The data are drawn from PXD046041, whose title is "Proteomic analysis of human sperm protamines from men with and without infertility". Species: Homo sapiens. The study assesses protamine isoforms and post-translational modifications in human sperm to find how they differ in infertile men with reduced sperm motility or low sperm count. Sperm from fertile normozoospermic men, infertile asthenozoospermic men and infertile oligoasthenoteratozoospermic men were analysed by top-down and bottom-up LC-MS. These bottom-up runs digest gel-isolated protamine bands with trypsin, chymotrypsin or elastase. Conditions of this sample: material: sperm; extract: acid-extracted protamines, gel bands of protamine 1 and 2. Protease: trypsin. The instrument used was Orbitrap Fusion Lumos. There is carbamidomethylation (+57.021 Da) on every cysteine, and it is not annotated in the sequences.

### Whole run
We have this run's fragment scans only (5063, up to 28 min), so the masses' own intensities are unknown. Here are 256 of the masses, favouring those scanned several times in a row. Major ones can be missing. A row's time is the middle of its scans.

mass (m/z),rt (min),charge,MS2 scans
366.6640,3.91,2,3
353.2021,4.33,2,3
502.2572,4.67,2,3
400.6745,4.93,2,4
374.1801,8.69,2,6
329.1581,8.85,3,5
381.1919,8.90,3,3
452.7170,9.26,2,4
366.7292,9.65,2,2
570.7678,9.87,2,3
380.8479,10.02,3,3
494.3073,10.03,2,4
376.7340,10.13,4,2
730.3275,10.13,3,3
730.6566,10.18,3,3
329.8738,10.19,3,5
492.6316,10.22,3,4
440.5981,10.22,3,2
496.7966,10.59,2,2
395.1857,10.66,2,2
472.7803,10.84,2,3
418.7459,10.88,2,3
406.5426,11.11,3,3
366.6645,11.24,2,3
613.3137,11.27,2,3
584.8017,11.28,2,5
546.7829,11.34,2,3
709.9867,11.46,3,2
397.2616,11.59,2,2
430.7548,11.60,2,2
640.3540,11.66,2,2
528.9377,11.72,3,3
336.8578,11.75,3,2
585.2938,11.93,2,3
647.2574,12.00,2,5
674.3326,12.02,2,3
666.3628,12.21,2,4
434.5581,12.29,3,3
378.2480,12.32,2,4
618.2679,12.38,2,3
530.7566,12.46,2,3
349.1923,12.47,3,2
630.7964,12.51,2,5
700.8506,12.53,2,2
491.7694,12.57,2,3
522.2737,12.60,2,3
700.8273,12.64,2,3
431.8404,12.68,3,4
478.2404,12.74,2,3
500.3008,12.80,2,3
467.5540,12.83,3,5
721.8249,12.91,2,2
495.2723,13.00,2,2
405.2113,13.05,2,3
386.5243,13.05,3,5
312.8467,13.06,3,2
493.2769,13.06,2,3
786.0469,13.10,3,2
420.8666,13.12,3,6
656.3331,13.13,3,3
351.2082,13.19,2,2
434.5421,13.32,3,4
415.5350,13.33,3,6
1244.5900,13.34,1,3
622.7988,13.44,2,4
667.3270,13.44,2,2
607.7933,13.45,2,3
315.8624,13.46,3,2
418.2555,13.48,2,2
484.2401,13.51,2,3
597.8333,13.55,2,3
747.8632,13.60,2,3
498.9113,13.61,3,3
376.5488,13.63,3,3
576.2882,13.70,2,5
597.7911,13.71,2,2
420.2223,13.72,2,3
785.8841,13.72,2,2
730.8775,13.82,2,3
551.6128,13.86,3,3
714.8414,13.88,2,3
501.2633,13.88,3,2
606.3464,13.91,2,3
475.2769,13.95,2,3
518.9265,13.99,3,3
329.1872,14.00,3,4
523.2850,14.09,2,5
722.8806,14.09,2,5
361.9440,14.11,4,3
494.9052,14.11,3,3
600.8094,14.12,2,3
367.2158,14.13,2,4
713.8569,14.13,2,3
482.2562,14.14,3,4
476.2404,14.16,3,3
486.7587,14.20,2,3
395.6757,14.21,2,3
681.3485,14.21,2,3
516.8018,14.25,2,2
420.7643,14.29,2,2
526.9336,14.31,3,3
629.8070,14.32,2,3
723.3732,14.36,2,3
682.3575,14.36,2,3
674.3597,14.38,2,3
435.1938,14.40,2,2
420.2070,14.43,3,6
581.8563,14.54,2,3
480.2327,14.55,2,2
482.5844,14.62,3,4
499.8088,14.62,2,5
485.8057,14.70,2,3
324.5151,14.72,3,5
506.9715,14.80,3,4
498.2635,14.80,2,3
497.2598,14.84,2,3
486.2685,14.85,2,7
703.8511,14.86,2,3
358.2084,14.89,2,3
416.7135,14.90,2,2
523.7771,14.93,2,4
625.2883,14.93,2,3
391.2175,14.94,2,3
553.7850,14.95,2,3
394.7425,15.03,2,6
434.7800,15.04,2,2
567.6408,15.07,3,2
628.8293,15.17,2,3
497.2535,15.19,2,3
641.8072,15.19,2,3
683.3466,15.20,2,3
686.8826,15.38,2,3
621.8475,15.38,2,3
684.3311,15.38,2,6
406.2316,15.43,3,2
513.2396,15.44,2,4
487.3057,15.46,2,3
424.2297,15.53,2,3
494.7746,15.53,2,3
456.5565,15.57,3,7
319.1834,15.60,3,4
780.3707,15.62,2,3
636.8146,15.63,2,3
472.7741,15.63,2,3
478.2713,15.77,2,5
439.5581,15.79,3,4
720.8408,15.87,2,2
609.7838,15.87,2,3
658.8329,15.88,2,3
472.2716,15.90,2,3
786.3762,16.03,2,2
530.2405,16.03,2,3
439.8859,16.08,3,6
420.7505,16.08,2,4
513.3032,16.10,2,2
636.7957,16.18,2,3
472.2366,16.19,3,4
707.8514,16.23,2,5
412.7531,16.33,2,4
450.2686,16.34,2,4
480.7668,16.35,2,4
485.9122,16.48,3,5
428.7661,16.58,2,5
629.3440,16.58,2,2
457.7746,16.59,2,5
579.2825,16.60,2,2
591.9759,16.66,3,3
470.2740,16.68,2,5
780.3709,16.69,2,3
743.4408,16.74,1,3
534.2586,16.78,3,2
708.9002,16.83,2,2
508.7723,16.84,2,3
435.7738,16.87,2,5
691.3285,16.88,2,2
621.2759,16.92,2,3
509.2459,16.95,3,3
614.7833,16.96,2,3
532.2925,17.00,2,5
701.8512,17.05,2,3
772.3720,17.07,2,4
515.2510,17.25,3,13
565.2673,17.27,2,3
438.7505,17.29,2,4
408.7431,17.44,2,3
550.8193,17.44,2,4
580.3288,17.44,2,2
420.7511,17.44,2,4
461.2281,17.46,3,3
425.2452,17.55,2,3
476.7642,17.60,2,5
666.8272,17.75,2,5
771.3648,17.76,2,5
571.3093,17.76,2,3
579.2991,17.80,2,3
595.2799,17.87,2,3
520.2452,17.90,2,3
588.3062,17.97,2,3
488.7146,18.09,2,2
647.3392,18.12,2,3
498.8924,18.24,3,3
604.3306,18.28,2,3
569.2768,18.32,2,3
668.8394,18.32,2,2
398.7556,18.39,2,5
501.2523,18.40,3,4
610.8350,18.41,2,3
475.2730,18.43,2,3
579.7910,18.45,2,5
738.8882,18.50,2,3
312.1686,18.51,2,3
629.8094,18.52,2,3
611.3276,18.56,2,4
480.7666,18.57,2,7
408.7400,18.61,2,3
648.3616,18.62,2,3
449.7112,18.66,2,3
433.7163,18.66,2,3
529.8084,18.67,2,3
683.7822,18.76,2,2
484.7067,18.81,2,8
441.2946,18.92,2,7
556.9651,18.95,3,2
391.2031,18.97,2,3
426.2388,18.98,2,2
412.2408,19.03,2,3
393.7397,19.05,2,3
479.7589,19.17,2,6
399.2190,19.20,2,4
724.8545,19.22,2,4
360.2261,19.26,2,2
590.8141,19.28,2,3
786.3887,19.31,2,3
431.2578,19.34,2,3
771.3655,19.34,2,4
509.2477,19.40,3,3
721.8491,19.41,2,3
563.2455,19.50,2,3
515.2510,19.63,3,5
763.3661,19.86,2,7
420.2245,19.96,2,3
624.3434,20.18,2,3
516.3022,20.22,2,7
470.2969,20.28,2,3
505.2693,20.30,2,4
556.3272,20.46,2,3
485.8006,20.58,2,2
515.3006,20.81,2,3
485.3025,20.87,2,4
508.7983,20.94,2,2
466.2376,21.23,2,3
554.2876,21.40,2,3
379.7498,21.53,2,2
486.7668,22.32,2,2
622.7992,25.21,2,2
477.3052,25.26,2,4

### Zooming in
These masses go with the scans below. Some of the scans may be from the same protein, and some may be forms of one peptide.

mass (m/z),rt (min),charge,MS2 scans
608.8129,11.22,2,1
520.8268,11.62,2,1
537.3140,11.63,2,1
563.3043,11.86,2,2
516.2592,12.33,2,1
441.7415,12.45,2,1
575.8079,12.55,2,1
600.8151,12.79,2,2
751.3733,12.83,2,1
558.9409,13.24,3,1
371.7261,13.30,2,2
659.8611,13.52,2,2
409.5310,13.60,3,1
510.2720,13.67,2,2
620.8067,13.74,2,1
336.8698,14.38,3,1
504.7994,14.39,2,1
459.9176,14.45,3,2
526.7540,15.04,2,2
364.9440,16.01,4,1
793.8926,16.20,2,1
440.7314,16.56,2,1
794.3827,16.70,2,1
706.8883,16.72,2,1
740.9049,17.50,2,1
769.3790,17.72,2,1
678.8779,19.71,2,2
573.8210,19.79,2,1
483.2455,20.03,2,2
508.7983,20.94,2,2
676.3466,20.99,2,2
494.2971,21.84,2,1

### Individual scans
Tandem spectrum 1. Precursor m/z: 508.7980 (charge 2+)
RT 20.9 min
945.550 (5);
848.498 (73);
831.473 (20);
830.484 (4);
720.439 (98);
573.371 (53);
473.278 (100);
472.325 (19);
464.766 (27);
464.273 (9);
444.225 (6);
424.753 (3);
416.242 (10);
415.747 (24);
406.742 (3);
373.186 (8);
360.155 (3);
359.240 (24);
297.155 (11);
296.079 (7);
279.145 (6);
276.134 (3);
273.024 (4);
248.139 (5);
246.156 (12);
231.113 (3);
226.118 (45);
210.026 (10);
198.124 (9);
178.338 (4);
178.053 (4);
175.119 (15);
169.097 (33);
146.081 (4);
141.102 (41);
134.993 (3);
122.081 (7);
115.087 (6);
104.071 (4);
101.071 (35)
Candidate: APQFTILAR
P(correct): 0.99
Fragment ions:
ion	m/z
y8^2+	473.278
y6	720.439
y7	848.498
y5	573.371
internal PQ	226.118
a2	141.102
immonium Q	101.071
b2	169.097
y8-17^2+	464.766
y3	359.240
y7-18^2+	415.747
y7-17	831.473
y4	472.325
y1	175.119
y2	246.156
b3	297.155
y7-17^2+	416.242
internal PQ-28	198.124
y8-18^2+	464.273
internal PQF	373.186
b4	444.225
b3-18	279.145
y8	945.550
internal QF-28	248.139
y7-18	830.484
internal QF	276.134
y7^2+	424.753

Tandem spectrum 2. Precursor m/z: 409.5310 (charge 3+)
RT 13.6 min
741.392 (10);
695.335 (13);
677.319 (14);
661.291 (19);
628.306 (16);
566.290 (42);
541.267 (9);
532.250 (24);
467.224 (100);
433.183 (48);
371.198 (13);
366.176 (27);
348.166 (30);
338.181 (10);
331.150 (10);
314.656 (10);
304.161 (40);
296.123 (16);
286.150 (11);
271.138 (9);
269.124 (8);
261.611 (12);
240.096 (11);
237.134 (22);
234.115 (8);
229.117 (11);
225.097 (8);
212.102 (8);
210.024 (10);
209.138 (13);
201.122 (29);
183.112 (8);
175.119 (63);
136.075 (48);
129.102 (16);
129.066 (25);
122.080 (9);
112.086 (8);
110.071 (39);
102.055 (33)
Candidate: VSDMVEDLYR
P(correct): 0.85
Fragment ions:
ion	m/z
y1	175.119
immonium Y	136.075
b4	433.183
y4	566.290
immonium E	102.055
y5^2+	348.166
b5	532.250
b6	661.291
y5-18	677.319
y5	695.335
y2	338.181
immonium R-17	112.086

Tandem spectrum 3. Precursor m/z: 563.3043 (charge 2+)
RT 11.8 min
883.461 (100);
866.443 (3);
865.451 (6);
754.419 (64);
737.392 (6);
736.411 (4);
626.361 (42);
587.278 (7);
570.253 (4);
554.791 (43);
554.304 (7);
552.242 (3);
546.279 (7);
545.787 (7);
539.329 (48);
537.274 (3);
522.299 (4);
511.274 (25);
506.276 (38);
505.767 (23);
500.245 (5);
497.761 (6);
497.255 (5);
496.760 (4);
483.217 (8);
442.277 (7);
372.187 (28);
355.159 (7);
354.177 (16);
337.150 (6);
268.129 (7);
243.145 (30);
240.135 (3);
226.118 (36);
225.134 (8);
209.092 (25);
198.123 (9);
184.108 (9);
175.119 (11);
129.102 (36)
Candidate: NKEQSPPGLR
P(correct): 0.99
Fragment ions:
ion	m/z
y8	883.461
y7	754.419
y5	539.329
precursor-17^2+	554.791
y6	626.361
y9^2+	506.276
b2-17	226.118
b2	243.145
b3	372.187
b3-18	354.177
y1	175.119
b4-17	483.217
b2-18	225.134
b3-17	355.159
b5	587.278
precursor-18^2+	554.304
y4	442.277
y8-18	865.451
y7-17	737.392
b4	500.245
y7-18	736.411
b5-17	570.253
y5-17	522.299
y8-17	866.443

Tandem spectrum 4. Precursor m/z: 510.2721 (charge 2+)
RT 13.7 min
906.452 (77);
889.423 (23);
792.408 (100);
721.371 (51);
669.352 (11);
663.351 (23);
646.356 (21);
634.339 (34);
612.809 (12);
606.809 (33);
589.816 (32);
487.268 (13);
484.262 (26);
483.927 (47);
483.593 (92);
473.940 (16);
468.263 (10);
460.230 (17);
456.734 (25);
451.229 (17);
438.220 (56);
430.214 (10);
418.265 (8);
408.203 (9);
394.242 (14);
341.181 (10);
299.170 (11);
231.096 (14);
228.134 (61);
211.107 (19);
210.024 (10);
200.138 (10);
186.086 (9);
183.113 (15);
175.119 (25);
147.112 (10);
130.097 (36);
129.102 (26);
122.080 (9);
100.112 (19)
Candidate: INASTDSLAK
P(correct): 0.99
Fragment ions:
ion	m/z
y8	792.408
y9	906.452
b2	228.134
y7	721.371
y6	634.339
y1-18	129.102
y9-17	889.423
b2-17	211.107
b3	299.170
y1	147.112
a2	200.138
y4	418.265

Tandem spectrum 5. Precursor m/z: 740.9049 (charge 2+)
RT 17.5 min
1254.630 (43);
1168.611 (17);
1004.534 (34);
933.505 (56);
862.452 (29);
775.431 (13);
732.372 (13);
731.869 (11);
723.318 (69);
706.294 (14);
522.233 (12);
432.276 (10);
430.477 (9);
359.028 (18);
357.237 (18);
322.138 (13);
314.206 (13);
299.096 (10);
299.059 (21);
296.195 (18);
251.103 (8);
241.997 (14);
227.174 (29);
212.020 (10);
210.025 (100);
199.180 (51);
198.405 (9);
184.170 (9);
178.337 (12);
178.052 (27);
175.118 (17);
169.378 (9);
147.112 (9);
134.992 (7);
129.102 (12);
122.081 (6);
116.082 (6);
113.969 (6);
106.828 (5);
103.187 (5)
Candidate: ILSYAASSQQATLK
P(correct): 0.99
Fragment ions:
ion	m/z
y9	933.505
a2	199.180
y12	1254.630
y10	1004.534
y8	862.452
b2	227.174
b3-18	296.195
y7	775.431
b3	314.206
internal SYA	322.138
y1-18	129.102
y4	432.276
y1	147.112

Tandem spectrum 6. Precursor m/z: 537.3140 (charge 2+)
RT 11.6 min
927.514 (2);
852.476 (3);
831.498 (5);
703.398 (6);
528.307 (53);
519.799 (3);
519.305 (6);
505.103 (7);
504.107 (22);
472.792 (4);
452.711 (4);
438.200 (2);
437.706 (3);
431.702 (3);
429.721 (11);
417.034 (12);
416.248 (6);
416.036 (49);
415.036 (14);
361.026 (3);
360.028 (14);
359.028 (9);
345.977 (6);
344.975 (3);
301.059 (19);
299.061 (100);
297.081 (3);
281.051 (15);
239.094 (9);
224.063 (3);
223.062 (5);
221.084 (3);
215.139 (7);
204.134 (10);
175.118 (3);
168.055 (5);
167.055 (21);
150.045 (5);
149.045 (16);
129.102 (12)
Candidate: EIKEKLEGK
P(correct): 0.99
Fragment ions:
ion	m/z
precursor-18^2+	528.307
y1-18	129.102
y2	204.134
a2	215.139
y7^2+	416.248
y6	703.398
y7	831.498
y8^2+	472.792
b7-18	852.476
b8	927.514

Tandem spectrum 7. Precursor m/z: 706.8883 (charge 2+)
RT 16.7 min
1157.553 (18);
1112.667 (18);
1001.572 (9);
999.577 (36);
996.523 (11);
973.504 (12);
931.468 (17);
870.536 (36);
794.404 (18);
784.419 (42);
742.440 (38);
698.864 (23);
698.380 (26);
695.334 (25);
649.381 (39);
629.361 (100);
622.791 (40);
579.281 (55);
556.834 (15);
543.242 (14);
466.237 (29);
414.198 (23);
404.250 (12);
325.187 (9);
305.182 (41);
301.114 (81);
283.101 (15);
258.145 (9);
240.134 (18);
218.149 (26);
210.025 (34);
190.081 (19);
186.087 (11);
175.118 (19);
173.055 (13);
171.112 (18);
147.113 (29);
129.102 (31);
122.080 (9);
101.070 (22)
Candidate: DGQLEKLPQVSAK
P(correct): 0.99
Fragment ions:
ion	m/z
y6	629.361
b3	301.114
b7	784.419
y3	305.182
y12^2+	649.381
y7	742.440
y9	999.577
y8	870.536
y1-18	129.102
y1	147.113
y2	218.149
precursor-17^2+	698.380
b4	414.198
immonium Q	101.070
y10	1112.667
internal EK-18	240.134
b3-18	283.101
y10^2+	556.834
b5	543.242
b2	173.055
y4	404.250
internal GQ	186.087
internal EK	258.145
internal PQV	325.187

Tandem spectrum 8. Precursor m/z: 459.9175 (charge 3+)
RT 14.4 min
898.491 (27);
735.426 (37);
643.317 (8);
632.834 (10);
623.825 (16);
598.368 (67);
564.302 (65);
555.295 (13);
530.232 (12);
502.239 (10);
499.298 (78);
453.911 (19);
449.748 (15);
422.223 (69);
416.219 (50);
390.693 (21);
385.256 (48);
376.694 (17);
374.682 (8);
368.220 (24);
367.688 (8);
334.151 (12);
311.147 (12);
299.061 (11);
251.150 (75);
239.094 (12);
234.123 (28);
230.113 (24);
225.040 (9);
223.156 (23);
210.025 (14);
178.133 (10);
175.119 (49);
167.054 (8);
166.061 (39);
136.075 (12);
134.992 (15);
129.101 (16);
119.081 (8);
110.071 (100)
Candidate: LHTQYHVNPLR
P(correct): 0.99
Fragment ions:
ion	m/z
immonium H	110.071
y4	499.298
b2	251.150
y10^3+	422.223
y5	598.368
y9^2+	564.302
y1	175.119
y3	385.256
y6	735.426
y7	898.491
y6^2+	368.220
internal TQ	230.113
a2	223.156
b6^2+	390.693
precursor-18^3+	453.911
y10-18^2+	623.825
y7^2+	449.748
y9-18^2+	555.295
immonium Y	136.075
internal HTQY	530.232
y10^2+	632.834
b5	643.317

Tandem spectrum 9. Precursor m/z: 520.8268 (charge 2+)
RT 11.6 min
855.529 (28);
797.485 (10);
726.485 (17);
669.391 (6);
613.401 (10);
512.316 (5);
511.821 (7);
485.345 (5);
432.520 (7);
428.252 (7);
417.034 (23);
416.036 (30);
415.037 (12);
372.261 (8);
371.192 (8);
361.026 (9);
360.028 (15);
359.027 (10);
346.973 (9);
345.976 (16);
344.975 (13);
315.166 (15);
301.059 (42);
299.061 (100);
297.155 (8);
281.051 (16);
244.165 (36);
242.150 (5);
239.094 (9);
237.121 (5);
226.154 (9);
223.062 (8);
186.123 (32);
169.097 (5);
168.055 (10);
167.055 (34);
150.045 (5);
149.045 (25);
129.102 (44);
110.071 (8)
Candidate: GKEIQLKPK
P(correct): 0.99
Fragment ions:
ion	m/z
y1-18	129.102
y2	244.165
b2	186.123
y7	855.529
y6	726.485
b3	315.166
y5	613.401
b7	797.485
y2-18	226.154
y3	372.261
internal EIQ	371.192
b3-18	297.155
b4	428.252
precursor-18^2+	511.821
b6	669.391
y4	485.345
b2-17	169.097
precursor-17^2+	512.316

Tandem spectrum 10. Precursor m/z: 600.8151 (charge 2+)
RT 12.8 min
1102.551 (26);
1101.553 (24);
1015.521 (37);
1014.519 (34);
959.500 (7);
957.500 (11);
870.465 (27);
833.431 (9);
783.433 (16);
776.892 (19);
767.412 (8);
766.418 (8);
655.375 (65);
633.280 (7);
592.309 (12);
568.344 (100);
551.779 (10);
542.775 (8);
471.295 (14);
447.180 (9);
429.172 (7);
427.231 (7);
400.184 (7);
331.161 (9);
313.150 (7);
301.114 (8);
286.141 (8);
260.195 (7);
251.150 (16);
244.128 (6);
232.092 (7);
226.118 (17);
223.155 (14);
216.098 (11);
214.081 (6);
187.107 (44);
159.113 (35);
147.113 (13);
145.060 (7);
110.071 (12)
Candidate: VSGSSQSPPNLK
P(correct): 0.99
Fragment ions:
ion	m/z
y5	568.344
y6	655.375
b2	187.107
y10 M+1	1015.521
a2	159.113
y10	1014.519
y8	870.465
y11 M+1	1102.551
y11	1101.553
b3-18	226.118
y7	783.433
y4	471.295
y1	147.113
y9	957.500
internal SQ	216.098
b4	331.161
internal SGS	232.092
b7	633.280
b5-18	400.184
internal SG	145.060
y2	260.195
b4-18	313.150
internal SGS-18	214.081
b3	244.128

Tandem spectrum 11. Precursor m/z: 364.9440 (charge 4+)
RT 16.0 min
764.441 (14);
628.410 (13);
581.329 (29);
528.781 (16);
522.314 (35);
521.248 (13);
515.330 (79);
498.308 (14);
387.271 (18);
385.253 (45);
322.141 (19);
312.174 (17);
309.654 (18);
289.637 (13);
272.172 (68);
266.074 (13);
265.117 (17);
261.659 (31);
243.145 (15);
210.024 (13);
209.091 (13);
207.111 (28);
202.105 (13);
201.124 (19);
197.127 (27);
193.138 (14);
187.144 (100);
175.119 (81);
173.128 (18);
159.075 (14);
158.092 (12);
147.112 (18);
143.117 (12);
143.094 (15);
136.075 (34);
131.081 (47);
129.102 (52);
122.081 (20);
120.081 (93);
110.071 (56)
Candidate: SANKYEEIHLPR
P(correct): 0.99
Fragment ions:
ion	m/z
y1	175.119
y2	272.172
immonium H	110.071
a2	131.081
y3	385.253
y4	522.314
immonium Y	136.075
y4^2+	261.659
y8^2+	528.781
b2	159.075
y6	764.441
y1-17	158.092

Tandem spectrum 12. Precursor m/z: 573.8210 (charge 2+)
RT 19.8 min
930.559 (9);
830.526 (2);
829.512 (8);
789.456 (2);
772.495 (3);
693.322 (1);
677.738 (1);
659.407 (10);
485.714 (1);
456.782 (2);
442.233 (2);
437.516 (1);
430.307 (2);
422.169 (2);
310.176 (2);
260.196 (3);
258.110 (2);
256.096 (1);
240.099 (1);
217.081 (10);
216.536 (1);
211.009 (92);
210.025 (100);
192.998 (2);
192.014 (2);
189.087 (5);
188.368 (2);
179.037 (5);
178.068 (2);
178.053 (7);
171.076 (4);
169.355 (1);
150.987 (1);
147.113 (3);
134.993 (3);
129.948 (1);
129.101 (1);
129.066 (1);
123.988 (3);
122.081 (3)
Candidate: TDTGLTQGLLK
P(correct): 0.99
Fragment ions:
ion	m/z
y6	659.407
b2	217.081
y9	930.559
y8	829.512
a2	189.087
y7	772.495
y2	260.196
y1	147.113
y9-18^2+	456.782
y1-18	129.101

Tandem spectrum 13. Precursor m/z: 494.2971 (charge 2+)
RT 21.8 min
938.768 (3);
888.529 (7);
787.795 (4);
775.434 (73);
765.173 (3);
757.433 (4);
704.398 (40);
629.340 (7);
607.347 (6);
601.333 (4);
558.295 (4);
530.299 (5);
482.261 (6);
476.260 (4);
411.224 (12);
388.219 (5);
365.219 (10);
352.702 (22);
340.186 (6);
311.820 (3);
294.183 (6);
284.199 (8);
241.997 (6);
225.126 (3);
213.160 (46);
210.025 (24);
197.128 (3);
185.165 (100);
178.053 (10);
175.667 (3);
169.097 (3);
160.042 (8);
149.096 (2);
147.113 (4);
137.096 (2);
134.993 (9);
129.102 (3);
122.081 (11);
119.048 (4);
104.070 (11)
Candidate: VIAPLEAFK
P(correct): 0.99
Fragment ions:
ion	m/z
a2	185.165
y7	775.434
b2	213.160
y6	704.398
y6^2+	352.702
internal APLE	411.224
y3	365.219
b3	284.199
y2	294.183
internal PLE	340.186
y5	607.347
y7^2+	388.219
y1	147.113
internal PLEAF	558.295
y1-18	129.102
internal AP	169.097

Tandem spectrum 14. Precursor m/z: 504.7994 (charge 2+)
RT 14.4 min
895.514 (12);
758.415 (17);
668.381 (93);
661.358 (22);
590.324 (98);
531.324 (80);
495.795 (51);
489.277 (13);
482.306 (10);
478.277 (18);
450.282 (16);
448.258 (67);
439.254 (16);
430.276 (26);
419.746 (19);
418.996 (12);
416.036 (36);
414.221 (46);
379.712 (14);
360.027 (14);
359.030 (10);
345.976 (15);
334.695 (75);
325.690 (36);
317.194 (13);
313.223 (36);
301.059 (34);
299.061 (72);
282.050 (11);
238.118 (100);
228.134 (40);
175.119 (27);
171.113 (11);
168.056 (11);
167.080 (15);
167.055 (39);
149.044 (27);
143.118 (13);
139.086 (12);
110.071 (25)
Candidate: LGGIHTIAAR
P(correct): 0.99
Fragment ions:
ion	m/z
y6	668.381
y5	531.324
y6^2+	334.695
y9^2+	448.258
precursor-18^2+	495.795
b3	228.134
y6-18^2+	325.690
y1	175.119
y4	430.276
immonium H	110.071
y8^2+	419.746
b5	478.277
y9-18^2+	439.254
a5	450.282
y3	317.194
a2	143.118
y9	895.514
b2	171.113

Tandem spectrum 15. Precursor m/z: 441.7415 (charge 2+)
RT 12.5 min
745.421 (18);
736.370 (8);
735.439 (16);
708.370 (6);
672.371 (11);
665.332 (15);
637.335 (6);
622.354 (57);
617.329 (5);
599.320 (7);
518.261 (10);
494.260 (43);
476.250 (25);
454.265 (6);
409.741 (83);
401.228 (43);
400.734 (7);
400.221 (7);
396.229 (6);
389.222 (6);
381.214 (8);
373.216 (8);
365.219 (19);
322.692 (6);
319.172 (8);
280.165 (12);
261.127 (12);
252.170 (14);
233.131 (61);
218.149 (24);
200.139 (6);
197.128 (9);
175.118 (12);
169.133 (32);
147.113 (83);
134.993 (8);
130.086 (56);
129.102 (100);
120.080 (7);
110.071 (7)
Candidate: M[+15.9949]LKEFAK
P(correct): 0.99
Fragment ions:
ion	m/z
y1-18	129.102
precursor-64^2+	409.741
y1	147.113
a2	233.131
y5	622.354
y1-17	130.086
y4	494.260
y4-18	476.250
y2	218.149
y3	365.219
y6	735.439
b5	665.332
b2	261.127
b6-64	672.371
b4	518.261
b2-64	197.128
b6	736.370
immonium F	120.080
b4-64	454.265
y2-18	200.139
b3	389.222
a5	637.335
a6	708.370

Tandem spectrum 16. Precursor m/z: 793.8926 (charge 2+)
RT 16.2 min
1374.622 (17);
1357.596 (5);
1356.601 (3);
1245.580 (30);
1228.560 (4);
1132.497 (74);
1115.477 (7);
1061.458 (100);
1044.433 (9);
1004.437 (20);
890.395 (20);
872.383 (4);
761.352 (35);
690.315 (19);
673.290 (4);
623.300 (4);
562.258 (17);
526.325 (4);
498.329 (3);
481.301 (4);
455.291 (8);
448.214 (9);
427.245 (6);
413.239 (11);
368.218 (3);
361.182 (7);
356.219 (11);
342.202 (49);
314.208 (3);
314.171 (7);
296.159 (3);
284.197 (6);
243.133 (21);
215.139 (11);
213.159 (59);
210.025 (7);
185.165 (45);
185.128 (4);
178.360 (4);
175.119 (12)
Candidate: VLELAGNEAQNSGER
P(correct): 0.99
Fragment ions:
ion	m/z
y10	1061.458
y11	1132.497
b2	213.159
b3	342.202
a2	185.165
y7	761.352
y12	1245.580
internal LE	243.133
y8	890.395
y9	1004.437
y6	690.315
y13	1374.622
y5	562.258
y1	175.119
internal LEL	356.219
internal LE-28	215.139
y10-17	1044.433
y4	448.214
b4	455.291
internal ELA	314.171
y11-17	1115.477
y3	361.182
y13-17	1357.596
y8-18	872.383
y12-17	1228.560
y6-17	673.290
internal LA	185.128
b5	526.325
y12^2+	623.300
internal ELA-18	296.159
a3	314.208
a5	498.329
y13-18	1356.601

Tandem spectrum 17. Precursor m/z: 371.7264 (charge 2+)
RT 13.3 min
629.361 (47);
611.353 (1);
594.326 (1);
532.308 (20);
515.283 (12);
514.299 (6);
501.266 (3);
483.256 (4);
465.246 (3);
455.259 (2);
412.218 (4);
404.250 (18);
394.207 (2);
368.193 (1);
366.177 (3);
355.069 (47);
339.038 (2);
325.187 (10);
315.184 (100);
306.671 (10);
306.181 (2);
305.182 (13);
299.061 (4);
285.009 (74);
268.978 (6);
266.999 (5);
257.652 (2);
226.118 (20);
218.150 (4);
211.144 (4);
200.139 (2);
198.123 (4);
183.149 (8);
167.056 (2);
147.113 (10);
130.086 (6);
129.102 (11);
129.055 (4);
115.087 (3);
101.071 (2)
Relative to scan 7, this peptide measures about 670.32 Da lighter. Recurring here: scan 7's y1, y2, y3, y4 and y6.
Candidate: LPQVSAK
P(correct): 0.99
Fragment ions:
ion	m/z
y6^2+	315.184
y6	629.361
y5	532.308
internal PQ	226.118
y4	404.250
y3	305.182
y5-17	515.283
y1-18	129.102
y6-17^2+	306.671
y1	147.113
internal PQV	325.187
a2	183.149
y1-17	130.086
y5-18	514.299
internal PQVSA	483.256
b2	211.144
y2	218.150
internal PQVS	412.218
internal PQ-28	198.123
y2-18	200.139
y5-18^2+	257.652
immonium Q	101.071
y6-18^2+	306.181
y6-18	611.353

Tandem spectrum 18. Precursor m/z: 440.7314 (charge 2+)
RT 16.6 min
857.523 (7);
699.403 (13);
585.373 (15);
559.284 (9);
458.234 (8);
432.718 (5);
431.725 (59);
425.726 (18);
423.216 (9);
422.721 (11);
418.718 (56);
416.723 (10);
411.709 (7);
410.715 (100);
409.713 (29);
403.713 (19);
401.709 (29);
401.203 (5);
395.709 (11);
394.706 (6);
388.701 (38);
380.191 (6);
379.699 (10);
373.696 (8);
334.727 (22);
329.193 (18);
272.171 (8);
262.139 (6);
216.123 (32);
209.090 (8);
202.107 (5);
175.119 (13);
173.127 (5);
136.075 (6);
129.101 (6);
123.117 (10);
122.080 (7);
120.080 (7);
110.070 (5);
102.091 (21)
Candidate: [-17.0265]-QPLTEGPR
P(correct): 0.99
Fragment ions:
ion	m/z
precursor-18^2+	431.725
y3	329.193
y1	175.119
y5	559.284
b4	423.216
y4	458.234
b2	209.090
y2	272.171

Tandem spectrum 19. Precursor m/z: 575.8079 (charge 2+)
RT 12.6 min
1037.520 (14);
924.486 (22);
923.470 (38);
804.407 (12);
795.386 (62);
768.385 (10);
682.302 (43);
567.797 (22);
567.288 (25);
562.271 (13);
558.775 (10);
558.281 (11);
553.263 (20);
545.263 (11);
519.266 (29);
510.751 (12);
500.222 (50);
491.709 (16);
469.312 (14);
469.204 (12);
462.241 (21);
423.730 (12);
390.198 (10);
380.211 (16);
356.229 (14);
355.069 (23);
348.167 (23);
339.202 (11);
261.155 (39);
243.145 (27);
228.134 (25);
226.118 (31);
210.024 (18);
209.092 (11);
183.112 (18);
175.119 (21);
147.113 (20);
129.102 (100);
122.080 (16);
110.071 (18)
Candidate: INKIEYENK
P(correct): 0.99
Fragment ions:
ion	m/z
y1-18	129.102
y6	795.386
y5	682.302
y2	261.155
y8^2+	519.266
y2-18	243.145
precursor-17^2+	567.288
b2	228.134
y7^2+	462.241
y1	147.113
y4	553.263
b3	356.229
b4	469.312
y8	1037.520
y8-17^2+	510.751
b3-17	339.202
y3	390.198

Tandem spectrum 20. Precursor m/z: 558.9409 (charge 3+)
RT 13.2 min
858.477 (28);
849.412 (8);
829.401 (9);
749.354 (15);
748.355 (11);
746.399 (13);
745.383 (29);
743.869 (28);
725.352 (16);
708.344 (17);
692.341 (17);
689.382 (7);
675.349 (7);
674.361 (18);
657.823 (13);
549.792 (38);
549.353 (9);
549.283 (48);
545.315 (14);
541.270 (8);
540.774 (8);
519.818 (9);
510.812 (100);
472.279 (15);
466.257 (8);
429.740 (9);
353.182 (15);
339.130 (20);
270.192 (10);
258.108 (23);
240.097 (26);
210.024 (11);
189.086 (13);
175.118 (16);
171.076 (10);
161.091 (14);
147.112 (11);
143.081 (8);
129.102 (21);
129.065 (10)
Candidate: STATDLEKHPYEQR
P(correct): 0.99
Fragment ions:
ion	m/z
y12^2+	743.869
y11^2+	708.344
y5	692.341
y1	175.118
a2	161.091
b2	189.086
y10^2+	657.823
b2-18	171.076
y6	829.401
b10^2+	540.774

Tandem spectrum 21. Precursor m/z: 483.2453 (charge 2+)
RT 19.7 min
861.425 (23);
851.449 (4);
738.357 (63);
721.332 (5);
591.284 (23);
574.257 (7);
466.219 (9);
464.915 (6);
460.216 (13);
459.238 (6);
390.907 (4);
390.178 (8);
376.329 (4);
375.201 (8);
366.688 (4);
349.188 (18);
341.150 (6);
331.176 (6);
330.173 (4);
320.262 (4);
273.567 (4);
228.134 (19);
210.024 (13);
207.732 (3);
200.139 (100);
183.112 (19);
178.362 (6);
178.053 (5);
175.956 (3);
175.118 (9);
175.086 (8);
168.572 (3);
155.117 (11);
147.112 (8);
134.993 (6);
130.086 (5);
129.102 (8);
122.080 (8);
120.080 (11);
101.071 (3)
Candidate: NLFNQW[+15.9949]K
P(correct): 0.90
Fragment ions:
ion	m/z
a2	200.139
y5	738.357
y4	591.284
b2	228.134
y2	349.188
y3-17	460.216
immonium F	120.080
y1-18	129.102
y1	147.112
internal FNQ	390.178
b3	375.201
y4-17	574.257
y2-18	331.176
y5-17	721.332
y1-17	130.086
y6	851.449
immonium Q	101.071

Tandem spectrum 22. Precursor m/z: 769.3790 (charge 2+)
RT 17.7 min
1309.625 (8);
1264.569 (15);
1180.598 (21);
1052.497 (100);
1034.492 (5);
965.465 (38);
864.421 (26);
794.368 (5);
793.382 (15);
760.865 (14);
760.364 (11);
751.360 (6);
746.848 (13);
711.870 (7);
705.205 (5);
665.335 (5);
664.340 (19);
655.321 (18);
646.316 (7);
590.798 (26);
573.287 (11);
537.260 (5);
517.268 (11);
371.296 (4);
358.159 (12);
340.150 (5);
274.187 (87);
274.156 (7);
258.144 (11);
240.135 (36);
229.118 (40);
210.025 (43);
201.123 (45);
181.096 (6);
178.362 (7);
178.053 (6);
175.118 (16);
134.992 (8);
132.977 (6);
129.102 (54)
Candidate: DLEKSTAEFQDVR
P(correct): 0.99
Fragment ions:
ion	m/z
y9	1052.497
y2	274.187
a2	201.123
b2	229.118
y8	965.465
internal EK-18	240.135
y7	864.421
y10^2+	590.798
y10	1180.598
y5	664.340
y11^2+	655.321
y1	175.118
b11	1264.569
y6	793.382
precursor-17^2+	760.865
b3	358.159
precursor-18^2+	760.364
internal EK	258.144
y4	517.268
b5	573.287
y11	1309.625
y11-18^2+	646.316
y12^2+	711.870
b3-18	340.150
y9-18	1034.492

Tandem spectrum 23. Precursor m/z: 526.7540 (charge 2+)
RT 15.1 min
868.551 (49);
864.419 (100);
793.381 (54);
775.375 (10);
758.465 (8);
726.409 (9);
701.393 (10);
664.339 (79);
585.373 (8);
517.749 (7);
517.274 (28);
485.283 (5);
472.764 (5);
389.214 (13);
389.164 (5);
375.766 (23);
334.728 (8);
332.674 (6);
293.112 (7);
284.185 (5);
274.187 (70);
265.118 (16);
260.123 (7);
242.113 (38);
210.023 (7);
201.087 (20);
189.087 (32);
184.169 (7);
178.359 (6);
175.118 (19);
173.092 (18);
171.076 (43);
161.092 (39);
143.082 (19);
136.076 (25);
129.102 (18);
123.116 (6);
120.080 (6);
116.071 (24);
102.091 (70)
Relative to scan 22, this peptide measures about 485.25 Da lighter. Shared peaks include that scan's y1, y2, y4, y5, y6 and y7.
Candidate: STAEFQDVR
P(correct): 0.99
Fragment ions:
ion	m/z
y7	864.419
y5	664.339
y2	274.187
y6	793.381
b2-18	171.076
a2	161.092
b3-18	242.113
b2	189.087
y4	517.274
internal AE	201.087
y1	175.118
internal TA	173.092
y3	389.214
y6-18	775.375
b3	260.123
precursor-18^2+	517.749
y5^2+	332.674
immonium F	120.080
b4	389.164

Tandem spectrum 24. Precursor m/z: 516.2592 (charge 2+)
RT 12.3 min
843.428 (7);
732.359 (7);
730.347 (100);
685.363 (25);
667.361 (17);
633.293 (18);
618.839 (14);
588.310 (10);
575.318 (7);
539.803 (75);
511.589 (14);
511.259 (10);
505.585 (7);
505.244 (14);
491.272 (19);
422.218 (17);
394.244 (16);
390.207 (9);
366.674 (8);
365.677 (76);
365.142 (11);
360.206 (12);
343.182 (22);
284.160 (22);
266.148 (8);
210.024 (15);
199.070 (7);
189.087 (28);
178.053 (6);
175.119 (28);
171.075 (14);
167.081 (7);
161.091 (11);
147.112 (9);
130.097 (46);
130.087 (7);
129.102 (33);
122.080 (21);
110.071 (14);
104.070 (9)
Candidate: TSLPQDNTR
P(correct): 0.99
Fragment ions:
ion	m/z
y6	730.347
y6^2+	365.677
y1	175.119
b2	189.087
b3-18	284.160
y5	633.293
y7^2+	422.218
b2-18	171.075
a2	161.091
y3	390.207
y7	843.428

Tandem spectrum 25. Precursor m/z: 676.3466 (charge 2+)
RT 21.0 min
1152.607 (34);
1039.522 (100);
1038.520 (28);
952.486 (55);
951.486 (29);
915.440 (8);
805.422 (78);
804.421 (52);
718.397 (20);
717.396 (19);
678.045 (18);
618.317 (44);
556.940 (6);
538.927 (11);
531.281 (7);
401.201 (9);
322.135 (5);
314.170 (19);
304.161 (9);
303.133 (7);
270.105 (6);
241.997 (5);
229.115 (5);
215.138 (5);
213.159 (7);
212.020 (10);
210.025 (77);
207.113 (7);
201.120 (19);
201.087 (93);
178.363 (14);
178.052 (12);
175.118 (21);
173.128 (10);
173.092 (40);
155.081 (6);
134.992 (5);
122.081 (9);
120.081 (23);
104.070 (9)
Candidate: AELSFSVSQVER
P(correct): 0.99
Fragment ions:
ion	m/z
b2	201.087
y7	804.421
y5	618.317
a2	173.092
y8	951.486
y9	1038.520
immonium F	120.081
y1	175.118
b3	314.170
b4	401.201
y2	304.161
y4	531.281
internal VE	229.115

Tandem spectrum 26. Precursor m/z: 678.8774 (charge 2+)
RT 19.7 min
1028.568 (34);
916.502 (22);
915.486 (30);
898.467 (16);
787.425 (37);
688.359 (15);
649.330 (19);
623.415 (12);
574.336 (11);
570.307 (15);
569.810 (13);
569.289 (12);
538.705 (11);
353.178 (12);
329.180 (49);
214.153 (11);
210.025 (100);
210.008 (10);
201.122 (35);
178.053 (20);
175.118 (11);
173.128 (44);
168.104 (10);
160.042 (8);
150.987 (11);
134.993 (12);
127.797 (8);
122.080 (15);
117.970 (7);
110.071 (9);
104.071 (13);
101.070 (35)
Candidate: SLQLQVDNQALK
P(correct): 0.99
Fragment ions:
ion	m/z
b3	329.180
a2	173.128
y7	787.425
b2	201.122
immonium Q	101.070
y9	1028.568
y8	915.486
y10-17^2+	570.307
y6	688.359
y10-18^2+	569.810

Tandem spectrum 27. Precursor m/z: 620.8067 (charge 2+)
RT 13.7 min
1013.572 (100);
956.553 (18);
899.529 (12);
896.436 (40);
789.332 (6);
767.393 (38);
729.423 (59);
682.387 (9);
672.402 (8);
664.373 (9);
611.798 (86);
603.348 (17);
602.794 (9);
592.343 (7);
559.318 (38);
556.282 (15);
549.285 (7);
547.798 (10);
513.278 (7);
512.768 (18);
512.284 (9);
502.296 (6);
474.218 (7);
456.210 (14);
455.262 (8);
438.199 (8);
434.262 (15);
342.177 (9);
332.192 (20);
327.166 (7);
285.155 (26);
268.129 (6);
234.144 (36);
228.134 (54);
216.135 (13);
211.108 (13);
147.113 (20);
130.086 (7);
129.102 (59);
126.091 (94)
Candidate: ESKEFADSISK
P(correct): 0.99
Fragment ions:
ion	m/z
precursor-18^2+	611.798
y1-18	129.102
y8	896.436
y7	767.393
y2	234.144
y1	147.113
y9^2+	512.768
y10^2+	556.282
y4	434.262
b4-18	456.210
y2-18	216.135
b3-18	327.166
y1-17	130.086
y5	549.285
b4	474.218
b7-18	789.332

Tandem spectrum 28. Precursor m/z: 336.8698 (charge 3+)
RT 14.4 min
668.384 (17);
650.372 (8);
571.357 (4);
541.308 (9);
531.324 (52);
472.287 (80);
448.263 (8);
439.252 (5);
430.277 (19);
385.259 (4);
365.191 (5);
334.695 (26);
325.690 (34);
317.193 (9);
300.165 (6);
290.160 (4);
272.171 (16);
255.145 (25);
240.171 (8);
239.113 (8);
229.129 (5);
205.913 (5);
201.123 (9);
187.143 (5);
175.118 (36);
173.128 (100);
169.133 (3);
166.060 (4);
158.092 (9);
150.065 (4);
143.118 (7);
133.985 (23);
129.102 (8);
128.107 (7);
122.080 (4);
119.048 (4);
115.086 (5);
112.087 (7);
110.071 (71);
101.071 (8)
The same neutral mass as scan 14, at another charge and at about the same time. Recurring here: that scan's y1, y3, y4, y5, y6, y6^2+ and y9^2+.
Candidate: LGGIHTIAAR
P(correct): 0.99
Fragment ions:
ion	m/z
immonium H	110.071
y5	531.324
y1	175.118
y6-18^2+	325.690
y6^2+	334.695
y4	430.277
y6	668.384
y3	317.193
y1-17	158.092
internal HT	239.113
y6-18	650.372
y9^2+	448.263
a2	143.118
immonium R-17	112.087
y3-17	300.165
y9-18^2+	439.252
y2-17	229.129
internal GGIH	365.191

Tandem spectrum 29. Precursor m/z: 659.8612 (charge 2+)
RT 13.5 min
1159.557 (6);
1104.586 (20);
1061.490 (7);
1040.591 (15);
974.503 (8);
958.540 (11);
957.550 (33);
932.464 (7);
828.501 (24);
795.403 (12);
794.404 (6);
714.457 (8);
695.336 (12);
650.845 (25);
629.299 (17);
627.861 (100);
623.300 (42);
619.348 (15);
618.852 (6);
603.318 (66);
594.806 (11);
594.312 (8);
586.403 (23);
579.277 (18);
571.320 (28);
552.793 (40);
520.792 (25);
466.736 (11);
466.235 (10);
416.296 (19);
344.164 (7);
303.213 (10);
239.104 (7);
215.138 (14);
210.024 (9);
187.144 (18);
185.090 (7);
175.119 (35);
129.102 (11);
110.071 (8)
Candidate: ITM[+15.9949]ENQGILKR
P(correct): 0.99
Fragment ions:
ion	m/z
precursor-64^2+	627.861
y10^2+	603.318
y9^2+	552.793
y1	175.119
y8	957.550
y10-64^2+	571.320
y9-64^2+	520.792
y7	828.501
y5	586.403
y9	1104.586
y3	416.296
a2	187.144
b2	215.138
y10-17^2+	594.806
y2	303.213
y10-18^2+	594.312
y6	714.457
b3-18	344.164

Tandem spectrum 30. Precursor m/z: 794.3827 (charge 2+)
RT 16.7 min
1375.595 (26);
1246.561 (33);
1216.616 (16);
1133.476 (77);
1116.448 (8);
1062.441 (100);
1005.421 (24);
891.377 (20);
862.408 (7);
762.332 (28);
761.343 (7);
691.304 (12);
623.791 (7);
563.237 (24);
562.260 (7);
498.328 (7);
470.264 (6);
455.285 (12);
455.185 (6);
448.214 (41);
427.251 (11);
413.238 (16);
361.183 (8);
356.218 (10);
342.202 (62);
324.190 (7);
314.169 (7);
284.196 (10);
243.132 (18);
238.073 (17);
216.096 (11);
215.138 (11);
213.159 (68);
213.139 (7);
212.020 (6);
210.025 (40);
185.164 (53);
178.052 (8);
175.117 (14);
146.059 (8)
Compared with scan 16, this peptide measures about 0.98 Da heavier. Recurring here: that scan's b2, b3, b4, y1, y3 and y4. Shifted by that mass: scan 16's y5 to 563.237, y6 to 691.304, y7 to 762.332, y8 to 891.377, y9 to 1005.421.
Candidate: VLELAGNEAQN[+0.9840]SGER
P(correct): 0.95
Fragment ions:
ion	m/z
y10	1062.441
y11	1133.476
b2	213.159
b3	342.202
a2	185.164
y4	448.214
y12	1246.561
y7	762.332
y13	1375.595
y5	563.237
y9	1005.421
y8	891.377
internal LE	243.132
y1	175.117
y6	691.304
b4	455.285
internal LELA	427.251
internal LE-28	215.138
internal LEL	356.218
y11-17	1116.448
y3	361.183
internal ELA	314.169
y12^2+	623.791
b3-18	324.190

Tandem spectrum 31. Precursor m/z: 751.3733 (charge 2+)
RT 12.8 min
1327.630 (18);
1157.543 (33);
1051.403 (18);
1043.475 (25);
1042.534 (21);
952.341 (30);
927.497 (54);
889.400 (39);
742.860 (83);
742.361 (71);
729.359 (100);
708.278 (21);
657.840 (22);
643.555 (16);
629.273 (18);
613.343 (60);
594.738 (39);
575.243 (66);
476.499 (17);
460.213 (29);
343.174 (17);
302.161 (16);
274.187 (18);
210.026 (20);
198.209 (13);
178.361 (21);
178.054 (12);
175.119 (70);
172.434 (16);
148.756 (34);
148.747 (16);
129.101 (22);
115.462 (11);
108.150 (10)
Candidate: TSRDDSLNPGVQGR
P(correct): 0.90
Fragment ions:
ion	m/z
precursor-17^2+	742.860
precursor-18^2+	742.361
y1	175.119
b5	575.243
y6	613.343
y9	927.497
b8	889.400
y11	1157.543
b4	460.213
b10	1043.475
y10	1042.534
b13	1327.630
y3-17	343.174

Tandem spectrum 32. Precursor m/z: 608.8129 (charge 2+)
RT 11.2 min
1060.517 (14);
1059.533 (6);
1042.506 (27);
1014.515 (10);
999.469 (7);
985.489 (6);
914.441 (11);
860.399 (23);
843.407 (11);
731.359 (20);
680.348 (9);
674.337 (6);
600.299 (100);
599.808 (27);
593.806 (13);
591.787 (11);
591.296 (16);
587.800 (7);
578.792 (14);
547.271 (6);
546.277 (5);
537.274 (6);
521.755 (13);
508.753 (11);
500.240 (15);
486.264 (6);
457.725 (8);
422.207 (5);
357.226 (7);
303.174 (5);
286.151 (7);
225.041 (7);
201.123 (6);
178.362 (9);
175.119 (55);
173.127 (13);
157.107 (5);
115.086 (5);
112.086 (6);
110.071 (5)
Candidate: SLREGHYAQR
P(correct): 0.99
Fragment ions:
ion	m/z
precursor-17^2+	600.299
y1	175.119
precursor-18^2+	599.808
b9	1042.506
y7	860.399
y6	731.359
y8-17^2+	500.240
b9^2+	521.755
a2	173.127
b8	914.441
y8^2+	508.753
b7	843.407
b6	680.348
b8^2+	457.725
y8-17	999.469
b3	357.226
y2-17	286.151
b2	201.123
y5	674.337
y4	537.274
b4	486.264
immonium R-17	112.086
y2	303.174
b7^2+	422.207
immonium H	110.071
y1-18	157.107

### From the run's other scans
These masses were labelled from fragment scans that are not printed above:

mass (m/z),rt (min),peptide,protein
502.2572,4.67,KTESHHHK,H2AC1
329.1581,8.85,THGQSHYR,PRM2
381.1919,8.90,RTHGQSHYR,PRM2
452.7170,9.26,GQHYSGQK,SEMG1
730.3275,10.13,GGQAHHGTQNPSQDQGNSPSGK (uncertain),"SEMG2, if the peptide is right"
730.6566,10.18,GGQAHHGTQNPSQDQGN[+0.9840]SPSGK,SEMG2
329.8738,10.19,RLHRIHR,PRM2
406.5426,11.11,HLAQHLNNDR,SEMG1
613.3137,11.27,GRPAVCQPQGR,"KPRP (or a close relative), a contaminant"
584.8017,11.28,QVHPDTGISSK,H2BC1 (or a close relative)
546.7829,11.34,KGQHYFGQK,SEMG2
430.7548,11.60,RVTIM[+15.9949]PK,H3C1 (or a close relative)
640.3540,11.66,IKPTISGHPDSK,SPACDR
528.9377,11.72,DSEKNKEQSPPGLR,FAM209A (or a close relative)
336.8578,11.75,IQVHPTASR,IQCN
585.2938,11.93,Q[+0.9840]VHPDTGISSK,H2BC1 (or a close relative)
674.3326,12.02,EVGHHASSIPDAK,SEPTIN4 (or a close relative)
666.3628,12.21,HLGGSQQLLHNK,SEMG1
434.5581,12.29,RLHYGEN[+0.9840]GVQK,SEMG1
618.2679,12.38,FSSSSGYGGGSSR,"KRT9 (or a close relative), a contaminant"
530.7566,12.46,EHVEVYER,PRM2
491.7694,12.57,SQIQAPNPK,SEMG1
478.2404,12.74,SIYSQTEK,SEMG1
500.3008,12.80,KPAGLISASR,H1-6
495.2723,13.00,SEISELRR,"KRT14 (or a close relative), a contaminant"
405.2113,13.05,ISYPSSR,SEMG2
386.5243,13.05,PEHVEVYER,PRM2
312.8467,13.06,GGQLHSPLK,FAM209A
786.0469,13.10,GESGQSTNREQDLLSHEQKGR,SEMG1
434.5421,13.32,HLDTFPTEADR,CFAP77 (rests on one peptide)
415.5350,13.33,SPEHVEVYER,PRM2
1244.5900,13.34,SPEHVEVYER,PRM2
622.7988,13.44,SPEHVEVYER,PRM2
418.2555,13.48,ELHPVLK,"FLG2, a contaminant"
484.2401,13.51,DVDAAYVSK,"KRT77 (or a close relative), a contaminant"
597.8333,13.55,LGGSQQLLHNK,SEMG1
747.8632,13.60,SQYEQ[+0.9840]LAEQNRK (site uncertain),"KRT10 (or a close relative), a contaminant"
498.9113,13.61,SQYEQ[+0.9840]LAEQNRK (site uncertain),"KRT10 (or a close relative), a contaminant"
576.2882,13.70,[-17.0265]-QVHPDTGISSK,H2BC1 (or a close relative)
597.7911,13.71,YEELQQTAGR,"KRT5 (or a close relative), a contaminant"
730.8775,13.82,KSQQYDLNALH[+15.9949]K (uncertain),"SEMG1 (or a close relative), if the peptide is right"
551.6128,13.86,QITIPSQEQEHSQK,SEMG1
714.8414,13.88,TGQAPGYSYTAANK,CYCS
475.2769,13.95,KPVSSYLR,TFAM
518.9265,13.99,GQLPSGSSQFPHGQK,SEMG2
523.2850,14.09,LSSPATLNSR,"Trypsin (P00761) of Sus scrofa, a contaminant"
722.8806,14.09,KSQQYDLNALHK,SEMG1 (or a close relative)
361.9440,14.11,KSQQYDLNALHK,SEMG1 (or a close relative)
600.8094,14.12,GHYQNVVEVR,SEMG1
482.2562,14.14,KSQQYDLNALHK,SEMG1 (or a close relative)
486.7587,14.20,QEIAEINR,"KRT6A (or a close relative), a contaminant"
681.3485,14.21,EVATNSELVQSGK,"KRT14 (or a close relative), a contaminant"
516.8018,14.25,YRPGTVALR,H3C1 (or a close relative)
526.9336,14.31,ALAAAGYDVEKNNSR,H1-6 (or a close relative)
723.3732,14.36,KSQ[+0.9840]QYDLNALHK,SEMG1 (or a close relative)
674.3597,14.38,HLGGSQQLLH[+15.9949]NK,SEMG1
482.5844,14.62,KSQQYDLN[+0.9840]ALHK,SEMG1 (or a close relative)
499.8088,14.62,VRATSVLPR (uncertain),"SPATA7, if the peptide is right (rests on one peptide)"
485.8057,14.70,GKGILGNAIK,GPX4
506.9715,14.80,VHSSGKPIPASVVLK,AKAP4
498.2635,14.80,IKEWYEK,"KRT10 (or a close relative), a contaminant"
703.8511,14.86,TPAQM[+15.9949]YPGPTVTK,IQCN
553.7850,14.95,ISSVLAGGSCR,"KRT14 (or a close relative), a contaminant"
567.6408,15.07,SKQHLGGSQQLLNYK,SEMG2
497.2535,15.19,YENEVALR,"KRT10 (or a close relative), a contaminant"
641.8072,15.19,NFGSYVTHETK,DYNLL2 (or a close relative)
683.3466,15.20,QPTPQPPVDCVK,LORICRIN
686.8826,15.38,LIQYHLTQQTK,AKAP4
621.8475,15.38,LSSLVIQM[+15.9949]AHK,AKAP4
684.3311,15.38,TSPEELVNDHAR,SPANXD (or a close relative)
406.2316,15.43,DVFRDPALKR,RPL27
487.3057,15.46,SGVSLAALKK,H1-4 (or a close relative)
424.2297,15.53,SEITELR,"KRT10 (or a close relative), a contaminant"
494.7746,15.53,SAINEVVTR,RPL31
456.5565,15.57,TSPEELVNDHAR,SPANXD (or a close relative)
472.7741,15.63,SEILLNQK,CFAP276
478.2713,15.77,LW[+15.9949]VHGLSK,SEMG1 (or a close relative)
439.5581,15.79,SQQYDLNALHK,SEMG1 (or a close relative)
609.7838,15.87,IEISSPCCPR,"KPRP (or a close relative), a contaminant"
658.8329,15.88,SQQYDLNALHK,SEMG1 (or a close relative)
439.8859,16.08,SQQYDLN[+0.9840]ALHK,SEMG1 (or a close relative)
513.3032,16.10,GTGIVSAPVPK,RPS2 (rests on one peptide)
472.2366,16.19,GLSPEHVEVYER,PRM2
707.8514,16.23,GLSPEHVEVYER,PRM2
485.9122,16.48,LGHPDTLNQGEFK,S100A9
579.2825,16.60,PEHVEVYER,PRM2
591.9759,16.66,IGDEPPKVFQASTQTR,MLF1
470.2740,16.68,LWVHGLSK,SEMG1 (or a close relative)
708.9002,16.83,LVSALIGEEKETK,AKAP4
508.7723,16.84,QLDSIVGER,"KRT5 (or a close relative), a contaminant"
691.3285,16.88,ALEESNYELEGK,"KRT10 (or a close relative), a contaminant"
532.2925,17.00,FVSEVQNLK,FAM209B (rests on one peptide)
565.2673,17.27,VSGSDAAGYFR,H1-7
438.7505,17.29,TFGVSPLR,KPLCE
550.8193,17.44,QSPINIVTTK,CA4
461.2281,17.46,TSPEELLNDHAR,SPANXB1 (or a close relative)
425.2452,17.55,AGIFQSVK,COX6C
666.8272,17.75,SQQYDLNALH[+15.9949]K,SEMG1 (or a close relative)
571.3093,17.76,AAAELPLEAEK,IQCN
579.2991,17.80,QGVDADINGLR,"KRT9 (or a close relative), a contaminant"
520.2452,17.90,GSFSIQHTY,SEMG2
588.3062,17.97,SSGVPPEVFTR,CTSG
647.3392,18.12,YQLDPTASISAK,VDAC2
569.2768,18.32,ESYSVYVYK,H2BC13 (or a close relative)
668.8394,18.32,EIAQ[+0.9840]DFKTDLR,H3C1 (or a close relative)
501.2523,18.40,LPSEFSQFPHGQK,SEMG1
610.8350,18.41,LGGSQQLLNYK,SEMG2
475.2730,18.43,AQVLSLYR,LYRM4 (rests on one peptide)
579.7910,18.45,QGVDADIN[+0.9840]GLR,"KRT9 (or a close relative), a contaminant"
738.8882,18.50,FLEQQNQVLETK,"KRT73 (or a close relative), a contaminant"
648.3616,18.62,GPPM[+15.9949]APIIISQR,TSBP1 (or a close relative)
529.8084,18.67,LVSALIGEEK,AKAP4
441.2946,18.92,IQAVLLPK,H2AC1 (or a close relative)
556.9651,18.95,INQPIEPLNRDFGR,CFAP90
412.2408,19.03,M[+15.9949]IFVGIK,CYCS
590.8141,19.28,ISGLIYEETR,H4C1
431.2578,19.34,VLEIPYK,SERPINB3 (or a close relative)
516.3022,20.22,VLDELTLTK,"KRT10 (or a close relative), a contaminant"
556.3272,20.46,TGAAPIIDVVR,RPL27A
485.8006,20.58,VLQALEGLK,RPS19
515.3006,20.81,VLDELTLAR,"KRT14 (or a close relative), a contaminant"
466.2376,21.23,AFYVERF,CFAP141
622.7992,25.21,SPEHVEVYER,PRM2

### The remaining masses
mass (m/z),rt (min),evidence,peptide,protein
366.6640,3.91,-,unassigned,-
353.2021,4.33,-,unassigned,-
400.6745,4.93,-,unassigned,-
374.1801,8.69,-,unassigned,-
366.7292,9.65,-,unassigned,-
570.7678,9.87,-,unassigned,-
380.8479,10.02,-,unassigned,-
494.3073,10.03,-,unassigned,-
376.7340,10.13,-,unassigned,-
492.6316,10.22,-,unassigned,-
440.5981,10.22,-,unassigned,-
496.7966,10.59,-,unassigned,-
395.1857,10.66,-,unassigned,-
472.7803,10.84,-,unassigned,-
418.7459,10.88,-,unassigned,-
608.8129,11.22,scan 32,SLREGHYAQR,H2AB2 (or a close relative)
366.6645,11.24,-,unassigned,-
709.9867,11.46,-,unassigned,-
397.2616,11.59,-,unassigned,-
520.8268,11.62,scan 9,GKEIQLKPK,HMGB4
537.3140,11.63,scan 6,EIKEKLEGK,AKAP4
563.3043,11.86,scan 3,NKEQSPPGLR,FAM209A (or a close relative)
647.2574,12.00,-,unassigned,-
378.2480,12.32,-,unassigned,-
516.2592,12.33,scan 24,TSLPQDNTR,CIMAP1B
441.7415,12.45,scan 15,M[+15.9949]LKEFAK,ROPN1 (or a close relative)
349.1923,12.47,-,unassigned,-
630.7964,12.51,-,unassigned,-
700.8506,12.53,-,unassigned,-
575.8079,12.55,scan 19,INKIEYENK,CFAP97D1
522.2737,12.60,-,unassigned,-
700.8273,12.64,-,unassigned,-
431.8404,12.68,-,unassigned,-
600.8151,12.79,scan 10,VSGSSQSPPNLK,AKAP3
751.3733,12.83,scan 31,TSRDDSLNPGVQGR,TP53TG5
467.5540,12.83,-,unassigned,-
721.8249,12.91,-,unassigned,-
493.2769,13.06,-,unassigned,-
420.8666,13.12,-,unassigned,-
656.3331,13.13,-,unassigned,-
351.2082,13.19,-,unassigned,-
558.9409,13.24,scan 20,STATDLEKHPYEQR,HMGB4
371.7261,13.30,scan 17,LPQVSAK,AKAP4
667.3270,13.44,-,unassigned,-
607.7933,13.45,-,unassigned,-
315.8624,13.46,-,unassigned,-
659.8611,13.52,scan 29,ITM[+15.9949]ENQGILKR,CFAP97D1
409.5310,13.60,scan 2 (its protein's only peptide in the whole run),VSDMVEDLYR,TRANK1 (rests on one peptide)
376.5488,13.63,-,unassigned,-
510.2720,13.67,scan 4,INASTDSLAK,AKAP4
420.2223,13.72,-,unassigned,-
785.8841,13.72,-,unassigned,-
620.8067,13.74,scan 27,ESKEFADSISK,AKAP4
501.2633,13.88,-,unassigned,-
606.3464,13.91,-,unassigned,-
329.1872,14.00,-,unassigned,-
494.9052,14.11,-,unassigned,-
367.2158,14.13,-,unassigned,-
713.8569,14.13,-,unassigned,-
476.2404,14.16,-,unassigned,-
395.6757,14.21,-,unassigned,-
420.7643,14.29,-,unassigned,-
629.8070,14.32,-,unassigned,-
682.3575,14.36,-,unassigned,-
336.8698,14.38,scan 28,LGGIHTIAAR,C10orf120
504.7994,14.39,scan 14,LGGIHTIAAR,C10orf120
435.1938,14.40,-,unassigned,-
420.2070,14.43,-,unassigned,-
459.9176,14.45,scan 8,LHTQYHVNPLR,CFAP144P1
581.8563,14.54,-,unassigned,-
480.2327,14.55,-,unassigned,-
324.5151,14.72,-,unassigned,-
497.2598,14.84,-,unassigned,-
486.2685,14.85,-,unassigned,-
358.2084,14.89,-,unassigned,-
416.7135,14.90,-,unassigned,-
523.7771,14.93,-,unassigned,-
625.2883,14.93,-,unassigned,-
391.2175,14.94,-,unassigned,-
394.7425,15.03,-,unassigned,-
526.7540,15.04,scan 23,STAEFQDVR,AKAP3
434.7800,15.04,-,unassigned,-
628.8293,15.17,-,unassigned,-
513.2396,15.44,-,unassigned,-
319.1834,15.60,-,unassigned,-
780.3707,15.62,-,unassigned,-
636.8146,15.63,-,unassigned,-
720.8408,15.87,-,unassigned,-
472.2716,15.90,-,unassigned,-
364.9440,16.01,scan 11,SANKYEEIHLPR,SPMIP10
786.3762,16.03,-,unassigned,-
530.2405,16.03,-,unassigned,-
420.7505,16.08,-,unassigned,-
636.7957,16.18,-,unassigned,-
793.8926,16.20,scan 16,VLELAGNEAQNSGER,H2AB2
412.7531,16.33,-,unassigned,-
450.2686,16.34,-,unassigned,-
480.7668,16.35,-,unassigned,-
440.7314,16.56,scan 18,[-17.0265]-QPLTEGPR,TP53TG5
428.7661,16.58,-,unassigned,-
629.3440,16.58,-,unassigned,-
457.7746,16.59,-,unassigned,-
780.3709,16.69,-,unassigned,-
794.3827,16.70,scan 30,VLELAGNEAQN[+0.9840]SGER,H2AB2
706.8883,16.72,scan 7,DGQLEKLPQVSAK,AKAP4
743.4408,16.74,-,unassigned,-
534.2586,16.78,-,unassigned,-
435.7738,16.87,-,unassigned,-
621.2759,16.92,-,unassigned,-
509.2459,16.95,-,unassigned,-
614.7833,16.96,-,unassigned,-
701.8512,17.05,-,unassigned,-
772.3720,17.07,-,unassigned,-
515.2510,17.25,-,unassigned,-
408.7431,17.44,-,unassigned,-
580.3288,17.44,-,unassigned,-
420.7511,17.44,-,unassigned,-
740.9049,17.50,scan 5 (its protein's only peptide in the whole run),ILSYAASSQQATLK,SPATA31A1 (or a close relative) (rests on one peptide)
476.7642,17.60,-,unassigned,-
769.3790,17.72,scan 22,DLEKSTAEFQDVR,AKAP3
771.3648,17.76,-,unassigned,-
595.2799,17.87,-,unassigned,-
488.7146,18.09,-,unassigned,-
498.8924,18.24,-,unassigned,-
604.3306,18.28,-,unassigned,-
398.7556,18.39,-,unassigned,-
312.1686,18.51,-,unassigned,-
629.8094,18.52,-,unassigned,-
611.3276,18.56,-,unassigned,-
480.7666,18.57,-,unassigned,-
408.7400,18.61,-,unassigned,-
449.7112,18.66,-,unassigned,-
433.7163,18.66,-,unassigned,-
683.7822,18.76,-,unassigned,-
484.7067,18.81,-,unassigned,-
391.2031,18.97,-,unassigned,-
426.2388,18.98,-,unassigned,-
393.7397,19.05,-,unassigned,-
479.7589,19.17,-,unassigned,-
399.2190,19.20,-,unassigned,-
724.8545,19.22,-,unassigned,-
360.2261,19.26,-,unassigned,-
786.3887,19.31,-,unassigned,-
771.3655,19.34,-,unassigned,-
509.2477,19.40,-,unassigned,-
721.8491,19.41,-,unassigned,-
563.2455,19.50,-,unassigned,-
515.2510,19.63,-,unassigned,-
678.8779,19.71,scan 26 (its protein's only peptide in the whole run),SLQLQVDNQALK,CFAP157 (rests on one peptide)
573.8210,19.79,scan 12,TDTGLTQGLLK,ROPN1L
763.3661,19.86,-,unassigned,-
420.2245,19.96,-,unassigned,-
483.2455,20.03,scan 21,NLFNQW[+15.9949]K,AKAP4
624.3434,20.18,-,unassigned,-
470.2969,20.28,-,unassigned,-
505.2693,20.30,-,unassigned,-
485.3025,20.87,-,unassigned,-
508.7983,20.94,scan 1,APQFTILAR,CIMAP1B
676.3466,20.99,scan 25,AELSFSVSQVER,H2AB2 (or a close relative)
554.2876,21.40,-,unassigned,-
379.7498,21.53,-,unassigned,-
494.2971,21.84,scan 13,VIAPLEAFK,C10orf120
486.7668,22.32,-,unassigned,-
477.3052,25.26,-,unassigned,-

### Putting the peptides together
- Scans 1 and 24: 2 peptides of Ciliary microtubule associated protein 1B (CIMAP1B, A8MYP8). These scans cover residues 199-216 of its 253 residues.
- Scans 4, 6, 7, 17, 21 and 27: 6 peptides of A-kinase anchor protein 4 (AKAP4, Q5JQC9). These scans cover residues 235-243, 321-331, 410-416, 533-542 and 798-810 of its 854 residues.
- Scans 9 and 20: 2 peptides of High mobility group protein B4 (HMGB4, Q8WW32). These scans cover residues 2-10 and 132-145 of its 186 residues.
- Scans 10, 22 and 23: 3 peptides of A-kinase anchor protein 3 (AKAP3, O75969). These scans cover residues 48-60 and 202-213 of its 853 residues.
- Scans 13, 14 and 28: 2 peptides of Uncharacterized protein C10orf120 (C10orf120, Q5SQS8). These scans cover residues 86-95 and 147-155 of its 335 residues.
- Scans 16, 25, 30 and 32: 3 peptides of Histone H2A-Bbd type 2/3 (H2AB2, P0C5Z0). These scans cover residues 26-47 and 67-81 of its 115 residues. 2 of the peptides could also come from a close relative.
- Scans 18 and 31: 2 peptides of TP53-target gene 5 protein (TP53TG5, Q9Y2B4). These scans cover residues 162-183 of its 290 residues.
- Scans 19 and 29: 2 peptides of Sperm axonemal maintenance protein CFAP97D1 (CFAP97D1, B2RV13). These scans cover residues 71-79 and 118-128 of its 164 residues.